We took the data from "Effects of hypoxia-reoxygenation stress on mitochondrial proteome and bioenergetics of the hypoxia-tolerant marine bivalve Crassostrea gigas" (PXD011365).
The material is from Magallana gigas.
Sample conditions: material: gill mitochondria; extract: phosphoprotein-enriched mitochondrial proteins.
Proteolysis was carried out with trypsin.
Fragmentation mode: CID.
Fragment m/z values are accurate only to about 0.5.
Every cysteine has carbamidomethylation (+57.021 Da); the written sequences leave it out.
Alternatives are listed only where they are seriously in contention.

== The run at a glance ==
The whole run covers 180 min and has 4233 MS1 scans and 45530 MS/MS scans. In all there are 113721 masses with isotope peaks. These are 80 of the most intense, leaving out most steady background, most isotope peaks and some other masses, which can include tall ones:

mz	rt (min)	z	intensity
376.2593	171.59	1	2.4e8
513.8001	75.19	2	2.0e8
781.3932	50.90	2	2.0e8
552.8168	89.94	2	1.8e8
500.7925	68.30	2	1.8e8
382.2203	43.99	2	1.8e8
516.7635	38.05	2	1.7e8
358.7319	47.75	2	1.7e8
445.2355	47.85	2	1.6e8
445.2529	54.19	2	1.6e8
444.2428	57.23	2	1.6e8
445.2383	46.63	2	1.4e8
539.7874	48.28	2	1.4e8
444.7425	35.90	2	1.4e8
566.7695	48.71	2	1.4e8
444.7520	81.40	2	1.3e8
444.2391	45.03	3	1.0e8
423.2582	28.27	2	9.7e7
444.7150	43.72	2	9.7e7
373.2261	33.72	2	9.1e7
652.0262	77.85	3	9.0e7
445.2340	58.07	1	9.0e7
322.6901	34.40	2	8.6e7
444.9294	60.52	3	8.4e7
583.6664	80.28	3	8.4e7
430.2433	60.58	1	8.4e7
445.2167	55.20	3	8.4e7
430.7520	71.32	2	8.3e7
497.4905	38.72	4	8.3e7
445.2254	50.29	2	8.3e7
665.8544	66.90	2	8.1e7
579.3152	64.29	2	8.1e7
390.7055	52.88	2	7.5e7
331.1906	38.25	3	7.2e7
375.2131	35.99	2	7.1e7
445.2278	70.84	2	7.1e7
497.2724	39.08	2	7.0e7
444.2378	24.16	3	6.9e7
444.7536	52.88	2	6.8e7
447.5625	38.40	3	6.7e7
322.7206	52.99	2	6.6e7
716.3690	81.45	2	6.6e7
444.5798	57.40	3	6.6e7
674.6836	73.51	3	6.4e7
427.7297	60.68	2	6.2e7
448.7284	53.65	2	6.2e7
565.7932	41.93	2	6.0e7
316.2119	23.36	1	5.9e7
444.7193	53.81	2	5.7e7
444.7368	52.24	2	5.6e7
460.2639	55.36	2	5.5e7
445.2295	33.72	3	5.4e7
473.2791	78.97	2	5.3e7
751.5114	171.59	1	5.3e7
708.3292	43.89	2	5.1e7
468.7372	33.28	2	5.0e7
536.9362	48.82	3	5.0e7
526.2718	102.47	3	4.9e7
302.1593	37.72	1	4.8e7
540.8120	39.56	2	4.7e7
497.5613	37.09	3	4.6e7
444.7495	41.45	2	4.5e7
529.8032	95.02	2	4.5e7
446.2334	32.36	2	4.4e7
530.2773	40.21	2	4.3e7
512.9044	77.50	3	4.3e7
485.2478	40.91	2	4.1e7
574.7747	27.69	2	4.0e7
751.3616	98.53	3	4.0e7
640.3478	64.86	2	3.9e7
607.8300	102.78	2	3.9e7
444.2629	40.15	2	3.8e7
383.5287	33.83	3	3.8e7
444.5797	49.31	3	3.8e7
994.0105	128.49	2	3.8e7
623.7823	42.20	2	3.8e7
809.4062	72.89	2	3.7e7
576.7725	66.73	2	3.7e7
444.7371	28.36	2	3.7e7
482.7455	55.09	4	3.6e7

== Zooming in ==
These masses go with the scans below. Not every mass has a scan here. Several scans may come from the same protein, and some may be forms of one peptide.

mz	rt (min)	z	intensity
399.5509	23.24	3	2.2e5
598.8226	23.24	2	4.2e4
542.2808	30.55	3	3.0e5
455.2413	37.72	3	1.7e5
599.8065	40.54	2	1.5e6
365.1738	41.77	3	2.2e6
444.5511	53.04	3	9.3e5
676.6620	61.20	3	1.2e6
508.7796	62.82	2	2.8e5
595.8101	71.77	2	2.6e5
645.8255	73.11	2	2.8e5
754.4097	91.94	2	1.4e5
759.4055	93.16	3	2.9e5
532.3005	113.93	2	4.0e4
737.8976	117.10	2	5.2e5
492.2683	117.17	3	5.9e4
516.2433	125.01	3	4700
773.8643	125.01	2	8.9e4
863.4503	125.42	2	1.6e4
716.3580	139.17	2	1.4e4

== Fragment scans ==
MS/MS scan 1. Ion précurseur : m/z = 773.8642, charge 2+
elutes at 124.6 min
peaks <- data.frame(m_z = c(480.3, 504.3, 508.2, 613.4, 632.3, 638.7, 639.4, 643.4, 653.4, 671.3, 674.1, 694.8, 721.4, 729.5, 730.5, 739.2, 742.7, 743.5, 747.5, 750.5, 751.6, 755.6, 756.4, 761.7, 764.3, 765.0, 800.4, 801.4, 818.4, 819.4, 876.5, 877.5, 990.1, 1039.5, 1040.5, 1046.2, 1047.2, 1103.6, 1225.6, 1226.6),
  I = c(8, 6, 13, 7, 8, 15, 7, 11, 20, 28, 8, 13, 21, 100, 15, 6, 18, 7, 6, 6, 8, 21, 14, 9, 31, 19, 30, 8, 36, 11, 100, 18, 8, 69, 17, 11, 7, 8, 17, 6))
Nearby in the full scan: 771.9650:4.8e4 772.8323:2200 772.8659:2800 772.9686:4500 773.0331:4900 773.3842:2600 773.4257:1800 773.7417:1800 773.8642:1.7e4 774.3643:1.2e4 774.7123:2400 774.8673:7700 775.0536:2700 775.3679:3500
ID: GTYWYFPGADELK
Certainty: 99%
Alternative assignments: -
From: Uncharacterized protein yfeX (CGI_10018053, K1RBF6, Magallana gigas)
Explained peaks: 876.5 (y8); 729.5 (y7); 1039.5 (y9); 818.4 (b6); 800.4 (b6-H2O); 671.3 (b5); 653.4 (b5-H2O); 765.0 (precursor-H2O++); 877.5 (y8 M+1); 1225.6 (y10); 1040.5 (y9 M+1); 730.5 (y7 M+1); 694.8 (y11++); 508.2 (b4); 643.4 (a5); 819.4 (b6 M+1); 632.3 (y6); 801.4 (b6-H2O M+1); 480.3 (a4); 613.4 (y10++); 504.3 (y4); 1226.6 (y10 M+1)

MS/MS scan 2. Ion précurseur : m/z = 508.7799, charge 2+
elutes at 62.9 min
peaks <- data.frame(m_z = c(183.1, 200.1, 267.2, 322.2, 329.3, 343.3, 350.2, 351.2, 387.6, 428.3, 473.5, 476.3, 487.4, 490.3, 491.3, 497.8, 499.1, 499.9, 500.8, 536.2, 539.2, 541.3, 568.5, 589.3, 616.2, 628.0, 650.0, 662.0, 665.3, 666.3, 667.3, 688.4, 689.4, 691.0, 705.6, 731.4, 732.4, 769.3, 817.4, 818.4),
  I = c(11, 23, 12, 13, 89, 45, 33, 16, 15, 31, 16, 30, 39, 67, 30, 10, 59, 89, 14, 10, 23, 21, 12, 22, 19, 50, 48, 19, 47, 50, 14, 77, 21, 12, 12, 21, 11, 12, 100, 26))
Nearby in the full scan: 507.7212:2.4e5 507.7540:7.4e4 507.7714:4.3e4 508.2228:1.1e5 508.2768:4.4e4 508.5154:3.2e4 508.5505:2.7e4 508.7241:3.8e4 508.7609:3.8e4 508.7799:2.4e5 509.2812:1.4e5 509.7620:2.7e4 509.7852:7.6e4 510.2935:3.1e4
ID: AQEFLVGPR
Certainty: 99%
Alternative assignments: -
From: Mitogen-activated protein kinase (A0A8W8KIC5, Magallana gigas)
Explained peaks: 817.4 (y7); 329.3 (y3); 499.9 (precursor-H2O++); 688.4 (y6); 428.3 (y4); 476.3 (b4); 818.4 (y7 M+1); 200.1 (b2); 589.3 (b5); 541.3 (y5); 689.4 (y6 M+1); 473.5 (y8++); 183.1 (b2-NH3)

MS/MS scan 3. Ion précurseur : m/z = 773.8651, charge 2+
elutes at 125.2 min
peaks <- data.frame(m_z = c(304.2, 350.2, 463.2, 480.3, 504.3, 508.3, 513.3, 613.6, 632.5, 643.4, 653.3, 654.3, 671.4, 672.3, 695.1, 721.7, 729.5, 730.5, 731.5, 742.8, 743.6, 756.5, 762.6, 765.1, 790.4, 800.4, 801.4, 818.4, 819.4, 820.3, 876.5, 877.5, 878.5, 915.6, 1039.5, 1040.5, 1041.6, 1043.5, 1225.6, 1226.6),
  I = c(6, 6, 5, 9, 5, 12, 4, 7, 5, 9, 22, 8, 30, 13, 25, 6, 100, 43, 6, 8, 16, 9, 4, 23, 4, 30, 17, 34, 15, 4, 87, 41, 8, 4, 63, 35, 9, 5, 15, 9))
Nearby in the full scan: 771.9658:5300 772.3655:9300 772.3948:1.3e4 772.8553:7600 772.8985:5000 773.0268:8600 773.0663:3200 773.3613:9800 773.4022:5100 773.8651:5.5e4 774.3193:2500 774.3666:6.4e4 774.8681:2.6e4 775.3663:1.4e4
The same precursor as scan 1. The peaks in common include scan 1's y4, y6, y7, y8, y9, y10, y10++ and y11++.
ID: GTYWYFPGADELK
Certainty: 99%
Alternative assignments: -
From: Uncharacterized protein yfeX (CGI_10018053, K1RBF6, Magallana gigas)
Explained peaks: 729.5 (y7); 876.5 (y8); 1039.5 (y9); 730.5 (y7 M+1); 877.5 (y8 M+1); 1040.5 (y9 M+1); 818.4 (b6); 671.4 (b5); 800.4 (b6-H2O); 695.1 (y11++); 765.1 (precursor-H2O++); 653.3 (b5-H2O); 801.4 (b6-H2O M+1); 819.4 (b6 M+1); 1225.6 (y10); 672.3 (b5 M+1); 508.3 (b4); 643.4 (a5); 1226.6 (y10 M+1); 480.3 (a4); 613.6 (y10++); 304.2 (b3-H2O); 1043.5 (b9); 504.3 (y4); 632.5 (y6); 915.6 (b7); 790.4 (a6)

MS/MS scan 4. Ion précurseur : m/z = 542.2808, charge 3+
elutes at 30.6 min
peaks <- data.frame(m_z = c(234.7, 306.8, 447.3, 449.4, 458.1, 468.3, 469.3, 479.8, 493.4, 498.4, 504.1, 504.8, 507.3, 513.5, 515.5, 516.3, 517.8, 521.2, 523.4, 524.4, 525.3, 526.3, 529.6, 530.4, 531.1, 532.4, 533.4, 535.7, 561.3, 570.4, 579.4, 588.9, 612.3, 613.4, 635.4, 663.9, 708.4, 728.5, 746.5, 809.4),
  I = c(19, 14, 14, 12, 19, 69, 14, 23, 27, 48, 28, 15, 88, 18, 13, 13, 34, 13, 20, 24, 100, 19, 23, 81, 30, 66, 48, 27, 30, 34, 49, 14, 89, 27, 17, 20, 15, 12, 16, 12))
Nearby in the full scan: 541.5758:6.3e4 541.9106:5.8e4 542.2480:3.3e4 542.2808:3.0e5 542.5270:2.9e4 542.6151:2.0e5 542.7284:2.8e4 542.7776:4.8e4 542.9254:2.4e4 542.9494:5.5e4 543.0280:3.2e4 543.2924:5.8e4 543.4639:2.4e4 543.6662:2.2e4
ID: NPSKTEEGGLSGPPVR
Certainty: 90%
Alternative assignments: -
From: Dihydroorotate dehydrogenase (quinone), mitochondrial (A0A8W8JQE0, Magallana gigas)
Explained peaks: 525.3 (y5); 612.3 (y6); 507.3 (b10++ or y5-H2O); 468.3 (y4); 579.4 (b12++); 498.4 (b10-H2O++ or y15-H2O+++); 570.4 (b12-H2O++); 613.4 (y6 M+1); 663.9 (y13++); 234.7 (y4++); 526.3 (y5 M+1); 708.4 (y7-NH3); 306.8 (y6++); 469.3 (y4 M+1)

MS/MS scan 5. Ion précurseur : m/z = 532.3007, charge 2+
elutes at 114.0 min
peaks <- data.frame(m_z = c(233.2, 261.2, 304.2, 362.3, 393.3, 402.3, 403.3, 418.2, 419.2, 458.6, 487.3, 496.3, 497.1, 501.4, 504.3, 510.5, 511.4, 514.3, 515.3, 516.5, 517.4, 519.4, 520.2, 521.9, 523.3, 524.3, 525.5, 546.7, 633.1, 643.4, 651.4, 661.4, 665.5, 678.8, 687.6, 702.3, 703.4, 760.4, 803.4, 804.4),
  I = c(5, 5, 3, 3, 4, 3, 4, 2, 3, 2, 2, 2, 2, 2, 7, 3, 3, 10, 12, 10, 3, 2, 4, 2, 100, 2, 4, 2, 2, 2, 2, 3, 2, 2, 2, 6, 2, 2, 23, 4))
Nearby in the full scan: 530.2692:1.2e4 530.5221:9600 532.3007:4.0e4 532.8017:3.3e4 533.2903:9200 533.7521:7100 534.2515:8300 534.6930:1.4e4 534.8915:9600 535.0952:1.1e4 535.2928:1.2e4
ID: LFTWLVER
Certainty: 99%
Alternative assignments: -
From: Myosin-XV (CGI_10022042, K1RD93, Magallana gigas)
Explained peaks: 523.3 (precursor-H2O++); 803.4 (y6); 702.3 (y5); 233.2 (a2); 261.2 (b2); 804.4 (y6 M+1); 403.3 (y3); 362.3 (b3); 661.4 (b5); 402.3 (y6++); 304.2 (y2); 703.4 (y5 M+1)

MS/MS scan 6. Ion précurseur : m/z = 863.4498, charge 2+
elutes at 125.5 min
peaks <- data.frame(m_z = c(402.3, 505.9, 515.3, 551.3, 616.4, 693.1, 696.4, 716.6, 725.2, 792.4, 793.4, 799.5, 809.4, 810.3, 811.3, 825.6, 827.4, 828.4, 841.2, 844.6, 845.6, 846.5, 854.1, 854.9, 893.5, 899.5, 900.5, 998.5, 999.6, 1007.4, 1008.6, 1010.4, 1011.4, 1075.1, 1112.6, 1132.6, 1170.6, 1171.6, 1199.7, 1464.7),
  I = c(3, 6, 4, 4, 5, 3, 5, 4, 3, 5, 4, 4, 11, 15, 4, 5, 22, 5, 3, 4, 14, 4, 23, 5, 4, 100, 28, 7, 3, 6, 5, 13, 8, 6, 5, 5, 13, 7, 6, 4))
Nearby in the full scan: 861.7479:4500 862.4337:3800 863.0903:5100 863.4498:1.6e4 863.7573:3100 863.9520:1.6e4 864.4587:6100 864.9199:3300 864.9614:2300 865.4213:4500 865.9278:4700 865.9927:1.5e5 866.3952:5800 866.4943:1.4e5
ID: YLSYSNVPWTLNLR
Certainty: 99%
Alternative assignments: -
From: Myosin-XV (CGI_10022042, K1RD93, Magallana gigas)
Explained peaks: 899.5 (y7); 900.5 (y7 M+1); 854.1 (precursor-H2O++); 827.4 (b7); 810.3 (b7-NH3); 809.4 (b7-H2O); 998.5 (y8); 1199.7 (y10); 1112.6 (y9); 828.4 (b7 M+1); 616.4 (y5); 799.5 (a7); 515.3 (y4); 811.3 (b7-NH3 M+1); 402.3 (y3); 999.6 (y8 M+1)

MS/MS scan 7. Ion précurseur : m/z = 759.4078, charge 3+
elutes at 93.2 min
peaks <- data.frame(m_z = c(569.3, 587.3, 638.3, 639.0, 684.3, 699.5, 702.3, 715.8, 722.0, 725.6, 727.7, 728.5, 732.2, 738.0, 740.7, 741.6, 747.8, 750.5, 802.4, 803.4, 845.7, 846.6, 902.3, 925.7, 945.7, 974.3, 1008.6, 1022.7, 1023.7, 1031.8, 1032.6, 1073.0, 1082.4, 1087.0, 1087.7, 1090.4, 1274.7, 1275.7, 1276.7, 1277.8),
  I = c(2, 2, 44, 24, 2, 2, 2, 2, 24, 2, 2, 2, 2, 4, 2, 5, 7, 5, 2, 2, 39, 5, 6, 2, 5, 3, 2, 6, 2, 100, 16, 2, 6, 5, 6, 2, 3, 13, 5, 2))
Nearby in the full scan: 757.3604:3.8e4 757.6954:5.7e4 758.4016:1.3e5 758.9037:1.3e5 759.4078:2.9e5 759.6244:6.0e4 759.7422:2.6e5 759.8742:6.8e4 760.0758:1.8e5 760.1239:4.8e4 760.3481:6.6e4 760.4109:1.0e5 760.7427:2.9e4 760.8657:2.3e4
ID: LTN(+0.98)GSIPIIGVGGVSSGQEAYKK
Certainty: 80%
Alternative assignments: -
From: Dihydroorotate dehydrogenase (quinone), mitochondrial (A0A8W8JQE0, Magallana gigas), if the peptide is right
Explained peaks: 1031.8 (y21++); 638.3 (y5); 845.7 (y17++); 722.0 (y22+++); 902.3 (y18++); 945.7 (y19++); 974.3 (y20++); 740.7 (y15++); 569.3 (b6-H2O); 587.3 (b6)

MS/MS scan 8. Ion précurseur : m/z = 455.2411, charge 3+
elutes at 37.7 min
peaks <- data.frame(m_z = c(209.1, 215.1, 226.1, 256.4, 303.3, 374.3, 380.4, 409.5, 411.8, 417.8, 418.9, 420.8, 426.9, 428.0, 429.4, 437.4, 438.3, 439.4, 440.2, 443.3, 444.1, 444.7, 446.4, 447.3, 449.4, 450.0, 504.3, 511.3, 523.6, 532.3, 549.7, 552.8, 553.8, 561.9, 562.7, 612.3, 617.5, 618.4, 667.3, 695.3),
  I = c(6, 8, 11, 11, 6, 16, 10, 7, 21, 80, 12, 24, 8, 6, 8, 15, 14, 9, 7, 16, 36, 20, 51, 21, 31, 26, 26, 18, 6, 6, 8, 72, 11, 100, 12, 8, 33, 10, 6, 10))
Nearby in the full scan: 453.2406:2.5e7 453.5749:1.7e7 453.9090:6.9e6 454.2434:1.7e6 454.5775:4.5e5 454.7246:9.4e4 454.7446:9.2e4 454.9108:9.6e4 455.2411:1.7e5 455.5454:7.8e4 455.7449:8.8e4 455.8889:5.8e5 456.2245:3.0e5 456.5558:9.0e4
ID: no reliable match

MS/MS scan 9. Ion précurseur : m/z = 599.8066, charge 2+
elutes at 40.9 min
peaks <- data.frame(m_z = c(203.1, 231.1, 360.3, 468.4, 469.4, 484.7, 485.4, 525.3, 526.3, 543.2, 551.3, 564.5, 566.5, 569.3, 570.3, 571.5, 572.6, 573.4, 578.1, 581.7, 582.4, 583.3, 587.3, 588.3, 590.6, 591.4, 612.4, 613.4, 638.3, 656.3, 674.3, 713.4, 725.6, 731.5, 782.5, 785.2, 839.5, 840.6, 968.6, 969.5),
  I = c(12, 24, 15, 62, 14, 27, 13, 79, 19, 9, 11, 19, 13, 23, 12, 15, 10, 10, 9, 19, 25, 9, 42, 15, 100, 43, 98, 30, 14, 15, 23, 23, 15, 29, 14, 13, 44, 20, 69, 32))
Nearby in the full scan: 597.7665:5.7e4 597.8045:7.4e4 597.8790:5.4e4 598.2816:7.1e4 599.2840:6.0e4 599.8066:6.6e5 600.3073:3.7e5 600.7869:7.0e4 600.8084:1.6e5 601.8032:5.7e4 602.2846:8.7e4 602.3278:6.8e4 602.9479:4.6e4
Relative to scan 4, the neutral mass is about 426.22 Da lighter. Shared peaks include that scan's y4, y5 and y6.
ID: TEEGGLSGPPVR
Certainty: 99%
Alternative assignments: -
From: Dihydroorotate dehydrogenase (quinone), mitochondrial (A0A8W8JQE0, Magallana gigas)
Explained peaks: 590.6 (precursor-H2O++); 612.4 (y6); 525.3 (y5); 968.6 (y10); 468.4 (y4); 839.5 (y9); 587.3 (b6); 969.5 (y10 M+1); 613.4 (y6 M+1); 731.5 (b8); 231.1 (b2); 674.3 (b7); 569.3 (b6-H2O); 713.4 (b8-H2O); 840.6 (y9 M+1); 526.3 (y5 M+1); 656.3 (b7-H2O); 360.3 (b3); 725.6 (y7); 588.3 (b6 M+1); 782.5 (y8); 469.4 (y4 M+1); 203.1 (a2)

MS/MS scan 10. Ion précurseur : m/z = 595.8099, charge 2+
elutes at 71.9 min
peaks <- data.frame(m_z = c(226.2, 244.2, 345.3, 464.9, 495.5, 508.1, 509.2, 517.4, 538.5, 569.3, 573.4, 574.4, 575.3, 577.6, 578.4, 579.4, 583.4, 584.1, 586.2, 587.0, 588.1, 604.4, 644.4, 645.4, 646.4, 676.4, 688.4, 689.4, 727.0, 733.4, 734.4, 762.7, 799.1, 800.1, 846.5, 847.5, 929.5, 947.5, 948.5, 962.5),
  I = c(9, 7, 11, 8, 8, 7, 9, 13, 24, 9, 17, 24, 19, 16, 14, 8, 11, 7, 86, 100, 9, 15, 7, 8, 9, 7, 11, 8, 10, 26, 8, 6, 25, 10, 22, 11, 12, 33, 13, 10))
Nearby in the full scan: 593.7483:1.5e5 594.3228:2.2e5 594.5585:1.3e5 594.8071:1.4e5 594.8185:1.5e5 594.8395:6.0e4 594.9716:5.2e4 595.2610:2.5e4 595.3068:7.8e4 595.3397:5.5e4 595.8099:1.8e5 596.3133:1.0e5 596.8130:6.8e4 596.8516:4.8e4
ID: DKTLESWVGR
Certainty: 99%
Alternative assignments: -
From: Uncharacterized protein yfeX (CGI_10018053, K1RBF6, Magallana gigas)
Explained peaks: 587.0 (precursor-H2O++); 947.5 (y8); 733.4 (y6); 538.5 (y9++); 846.5 (y7); 604.4 (y5); 948.5 (y8 M+1); 517.4 (y4); 929.5 (y8-H2O); 847.5 (y7 M+1); 345.3 (b3); 569.3 (b5-H2O); 646.4 (a6); 226.2 (b2-H2O); 734.4 (y6 M+1); 244.2 (b2)

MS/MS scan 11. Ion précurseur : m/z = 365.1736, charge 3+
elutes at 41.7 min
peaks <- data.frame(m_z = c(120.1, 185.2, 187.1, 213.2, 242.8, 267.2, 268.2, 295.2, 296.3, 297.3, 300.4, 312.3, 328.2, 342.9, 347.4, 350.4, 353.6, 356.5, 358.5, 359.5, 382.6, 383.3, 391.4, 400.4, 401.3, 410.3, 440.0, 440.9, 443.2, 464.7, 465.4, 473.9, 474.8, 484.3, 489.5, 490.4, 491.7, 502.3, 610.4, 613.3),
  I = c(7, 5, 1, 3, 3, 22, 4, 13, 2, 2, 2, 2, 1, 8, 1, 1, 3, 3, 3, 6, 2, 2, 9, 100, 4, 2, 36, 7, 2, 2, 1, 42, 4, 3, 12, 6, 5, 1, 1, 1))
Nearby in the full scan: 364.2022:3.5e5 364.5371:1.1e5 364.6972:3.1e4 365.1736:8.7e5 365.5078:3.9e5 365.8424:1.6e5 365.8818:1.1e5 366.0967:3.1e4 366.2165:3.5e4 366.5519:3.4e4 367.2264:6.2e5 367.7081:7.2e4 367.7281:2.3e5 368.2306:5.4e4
ID: FFDAETAHR
Certainty: 99%
Alternative assignments: -
From: Dihydroorotate dehydrogenase (quinone), mitochondrial (A0A8W8JQE0, Magallana gigas)
Explained peaks: 400.4 (y7++); 473.9 (y8++); 267.2 (a2 or y7+++); 295.2 (b2); 391.4 (y7-H2O++); 342.9 (y6++); 242.8 (y4++); 484.3 (y4); 383.3 (y3); 312.3 (y2)

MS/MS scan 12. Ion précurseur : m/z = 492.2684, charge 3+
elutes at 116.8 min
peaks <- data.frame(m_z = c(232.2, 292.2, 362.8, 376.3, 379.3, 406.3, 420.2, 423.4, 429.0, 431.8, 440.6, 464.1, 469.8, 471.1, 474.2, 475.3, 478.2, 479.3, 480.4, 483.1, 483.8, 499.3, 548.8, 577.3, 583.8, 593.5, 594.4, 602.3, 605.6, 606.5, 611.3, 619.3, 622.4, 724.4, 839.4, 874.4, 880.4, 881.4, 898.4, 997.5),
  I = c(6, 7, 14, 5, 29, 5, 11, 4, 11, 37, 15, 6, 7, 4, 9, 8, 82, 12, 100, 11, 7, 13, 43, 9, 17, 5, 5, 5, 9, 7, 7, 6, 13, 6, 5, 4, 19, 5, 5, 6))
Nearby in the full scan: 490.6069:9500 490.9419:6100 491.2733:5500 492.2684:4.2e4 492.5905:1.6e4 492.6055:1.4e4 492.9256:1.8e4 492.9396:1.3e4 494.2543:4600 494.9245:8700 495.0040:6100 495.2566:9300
ID: TPDSPILSSVVFGR
Certainty: 90%
Alternative assignments: -
From: Dihydroorotate dehydrogenase (quinone), mitochondrial (A0A8W8JQE0, Magallana gigas)
Explained peaks: 480.4 (y9-H2O++); 478.2 (y4); 548.8 (b11++); 379.3 (y3); 880.4 (b9-H2O); 440.6 (b9-H2O++); 362.8 (b7++); 622.4 (b12++); 499.3 (b10++); 479.3 (y4 M+1); 577.3 (y5); 611.3 (b6); 724.4 (b7); 232.2 (y2); 997.5 (b10); 881.4 (b9-H2O M+1); 376.3 (y7++); 898.4 (b9); 406.3 (b8++)

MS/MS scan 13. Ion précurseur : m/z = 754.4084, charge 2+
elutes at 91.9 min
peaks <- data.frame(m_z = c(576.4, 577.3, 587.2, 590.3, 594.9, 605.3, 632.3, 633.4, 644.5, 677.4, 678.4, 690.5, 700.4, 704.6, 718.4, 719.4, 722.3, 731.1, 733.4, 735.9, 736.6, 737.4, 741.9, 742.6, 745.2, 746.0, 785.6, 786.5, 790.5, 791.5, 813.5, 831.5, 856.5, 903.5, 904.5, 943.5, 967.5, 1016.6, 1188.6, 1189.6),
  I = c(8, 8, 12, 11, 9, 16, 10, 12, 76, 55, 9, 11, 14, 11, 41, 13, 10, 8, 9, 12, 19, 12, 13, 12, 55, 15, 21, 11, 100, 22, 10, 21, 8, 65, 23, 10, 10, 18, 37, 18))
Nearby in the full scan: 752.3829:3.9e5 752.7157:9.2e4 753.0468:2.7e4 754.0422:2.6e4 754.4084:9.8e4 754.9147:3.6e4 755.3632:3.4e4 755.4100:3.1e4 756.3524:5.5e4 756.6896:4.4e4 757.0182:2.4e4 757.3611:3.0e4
ID: GYVN(+0.98)GLIISNTTVR
Certainty: 98%
Alternative assignments: -
From: Dihydroorotate dehydrogenase (quinone), mitochondrial (A0A8W8JQE0, Magallana gigas)
Explained peaks: 790.5 (y7); 644.5 (y12++); 903.5 (y8); 677.4 (y6); 745.2 (precursor-H2O++); 718.4 (b7); 1188.6 (y11); 904.5 (y8 M+1); 791.5 (y7 M+1); 831.5 (b8); 1189.6 (y11 M+1); 1016.6 (y9); 605.3 (b6); 700.4 (b7-H2O); 719.4 (b7 M+1); 587.2 (b6-H2O); 590.3 (y5); 813.5 (b8-H2O); 594.9 (y11++); 678.4 (y6 M+1)

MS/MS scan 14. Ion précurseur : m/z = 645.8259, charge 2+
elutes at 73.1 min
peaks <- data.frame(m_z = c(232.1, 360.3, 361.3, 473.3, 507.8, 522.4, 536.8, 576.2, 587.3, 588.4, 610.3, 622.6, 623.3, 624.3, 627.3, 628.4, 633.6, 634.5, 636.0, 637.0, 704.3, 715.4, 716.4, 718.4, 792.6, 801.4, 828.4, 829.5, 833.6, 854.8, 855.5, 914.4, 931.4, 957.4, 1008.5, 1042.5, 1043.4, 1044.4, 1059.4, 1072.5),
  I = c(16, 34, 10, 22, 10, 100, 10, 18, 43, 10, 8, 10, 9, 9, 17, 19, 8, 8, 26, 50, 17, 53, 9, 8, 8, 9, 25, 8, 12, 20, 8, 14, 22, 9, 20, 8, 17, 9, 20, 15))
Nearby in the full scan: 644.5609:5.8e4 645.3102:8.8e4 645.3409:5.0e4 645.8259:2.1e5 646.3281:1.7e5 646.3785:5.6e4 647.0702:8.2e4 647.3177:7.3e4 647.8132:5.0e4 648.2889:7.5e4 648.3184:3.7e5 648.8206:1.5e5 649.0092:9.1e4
ID: FADELQNIQGR
Certainty: 99%
Alternative assignments: -
From: Cation efflux protein transmembrane domain-containing protein (A0A8W8KTM0, Magallana gigas)
Explained peaks: 715.4 (y6); 637.0 (precursor-H2O++); 587.3 (y5); 360.3 (y3); 828.4 (y7); 931.4 (b8); 473.3 (y4); 1059.4 (b9); 576.2 (b5); 704.3 (b6); 232.1 (y2); 1072.5 (y9); 914.4 (b8-NH3); 588.4 (y5 M+1); 536.8 (y9++); 361.3 (y3 M+1); 801.4 (b7-NH3); 716.4 (y6 M+1); 957.4 (y8); 1042.5 (b9-NH3); 829.5 (y7 M+1)

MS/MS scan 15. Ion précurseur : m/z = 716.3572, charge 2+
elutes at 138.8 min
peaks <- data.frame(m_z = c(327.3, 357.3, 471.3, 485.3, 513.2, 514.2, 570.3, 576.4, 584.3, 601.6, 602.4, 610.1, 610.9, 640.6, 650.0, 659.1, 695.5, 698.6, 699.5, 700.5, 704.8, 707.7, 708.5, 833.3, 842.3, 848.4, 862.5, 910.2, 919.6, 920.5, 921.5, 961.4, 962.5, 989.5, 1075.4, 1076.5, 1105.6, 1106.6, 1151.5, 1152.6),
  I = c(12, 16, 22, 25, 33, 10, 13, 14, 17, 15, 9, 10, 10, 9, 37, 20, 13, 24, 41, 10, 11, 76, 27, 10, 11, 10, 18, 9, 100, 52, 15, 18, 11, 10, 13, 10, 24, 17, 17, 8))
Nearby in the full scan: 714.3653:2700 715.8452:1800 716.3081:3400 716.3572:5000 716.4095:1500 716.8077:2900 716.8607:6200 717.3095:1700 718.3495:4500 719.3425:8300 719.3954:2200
ID: DPNWGFMLNPIK
Certainty: 99%
Alternative assignments: -
From: Myosin-XV (CGI_10022042, K1RD93, Magallana gigas)
Explained peaks: 919.6 (y8); 707.7 (precursor-H2O++); 920.5 (y8 M+1); 513.2 (b4); 485.3 (a4); 1105.6 (y9); 471.3 (y4); 659.1 (y11++); 961.4 (b8); 862.5 (y7); 584.3 (y5); 1106.6 (y9 M+1); 357.3 (y3); 1075.4 (b9); 570.3 (b5); 962.5 (b8 M+1); 1076.5 (b9 M+1); 514.2 (b4 M+1); 848.4 (b7)

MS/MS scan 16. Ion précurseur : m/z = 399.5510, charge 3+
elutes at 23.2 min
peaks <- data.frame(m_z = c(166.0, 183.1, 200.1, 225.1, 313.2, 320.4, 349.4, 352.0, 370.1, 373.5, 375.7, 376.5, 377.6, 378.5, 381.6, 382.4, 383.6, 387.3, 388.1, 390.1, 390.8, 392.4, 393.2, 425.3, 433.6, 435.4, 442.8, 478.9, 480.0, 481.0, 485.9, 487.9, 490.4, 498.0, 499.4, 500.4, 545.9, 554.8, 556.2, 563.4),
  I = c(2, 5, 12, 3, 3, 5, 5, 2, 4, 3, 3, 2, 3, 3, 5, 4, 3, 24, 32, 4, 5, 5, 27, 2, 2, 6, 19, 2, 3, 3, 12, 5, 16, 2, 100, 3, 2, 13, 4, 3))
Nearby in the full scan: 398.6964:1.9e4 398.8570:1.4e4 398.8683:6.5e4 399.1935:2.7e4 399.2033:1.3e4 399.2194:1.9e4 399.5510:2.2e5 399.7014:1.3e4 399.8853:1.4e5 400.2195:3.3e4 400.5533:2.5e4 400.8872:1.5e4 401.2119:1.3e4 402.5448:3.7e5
ID: AQLTEHTIQR
Certainty: 98%
Alternative assignments: -
From: Myosin-XV (CGI_10022042, K1RD93, Magallana gigas)
Explained peaks: 499.4 (y8++); 442.8 (y7++); 490.4 (y8-H2O++); 200.1 (b2); 313.2 (b3)

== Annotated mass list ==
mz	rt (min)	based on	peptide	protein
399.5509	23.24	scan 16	AQLTEHTIQR	Myosin-XV (K1RD93)
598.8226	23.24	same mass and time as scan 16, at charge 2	AQLTEHTIQR	Myosin-XV (K1RD93)
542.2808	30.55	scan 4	NPSKTEEGGLSGPPVR	Dihydroorotate dehydrogenase (quinone), mitochondrial (A0A8W8JQE0)
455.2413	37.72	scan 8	unknown	-
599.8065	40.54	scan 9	TEEGGLSGPPVR	Dihydroorotate dehydrogenase (quinone), mitochondrial (A0A8W8JQE0)
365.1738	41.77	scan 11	FFDAETAHR	Dihydroorotate dehydrogenase (quinone), mitochondrial (A0A8W8JQE0)
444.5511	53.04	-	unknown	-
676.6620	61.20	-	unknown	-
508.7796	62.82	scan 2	AQEFLVGPR	Mitogen-activated protein kinase (A0A8W8KIC5)
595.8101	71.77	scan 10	DKTLESWVGR	Uncharacterized protein yfeX (K1RBF6)
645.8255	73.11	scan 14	FADELQNIQGR	Cation efflux protein transmembrane domain-containing protein (A0A8W8KTM0)
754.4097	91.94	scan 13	GYVN(+0.98)GLIISNTTVR	Dihydroorotate dehydrogenase (quinone), mitochondrial (A0A8W8JQE0)
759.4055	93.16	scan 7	LTN(+0.98)GSIPIIGVGGVSSGQEAYKK (uncertain)	Dihydroorotate dehydrogenase (quinone), mitochondrial (A0A8W8JQE0), if the peptide is right
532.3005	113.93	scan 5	LFTWLVER	Myosin-XV (K1RD93)
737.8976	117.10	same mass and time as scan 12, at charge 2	TPDSPILSSVVFGR	Dihydroorotate dehydrogenase (quinone), mitochondrial (A0A8W8JQE0)
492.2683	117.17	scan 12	TPDSPILSSVVFGR	Dihydroorotate dehydrogenase (quinone), mitochondrial (A0A8W8JQE0)
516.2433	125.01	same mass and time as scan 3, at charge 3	GTYWYFPGADELK	Uncharacterized protein yfeX (K1RBF6)
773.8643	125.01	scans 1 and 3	GTYWYFPGADELK	Uncharacterized protein yfeX (K1RBF6)
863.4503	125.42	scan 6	YLSYSNVPWTLNLR	Myosin-XV (K1RD93)
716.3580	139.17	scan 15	DPNWGFMLNPIK	Myosin-XV (K1RD93)

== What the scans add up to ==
- Scans 1, 3 and 10: 2 peptides of Uncharacterized protein yfeX (CGI_10018053, K1RBF6, Magallana gigas). These scans cover residues 208-217 and 339-351 of its 354 residues.
- Scans 4, 9, 11, 12 and 13: 5 peptides of Dihydroorotate dehydrogenase (quinone), mitochondrial (A0A8W8JQE0, Magallana gigas). These scans cover residues 53-61, 78-91, 275-288 and 295-310 of its 396 residues. Scan 7 may belong here too.
- Scans 5, 6, 15 and 16: 4 peptides of Myosin-XV (CGI_10022042, K1RD93, Magallana gigas). These scans cover residues 390-397, 981-992, 1955-1968 and 2215-2224 of its 2801 residues.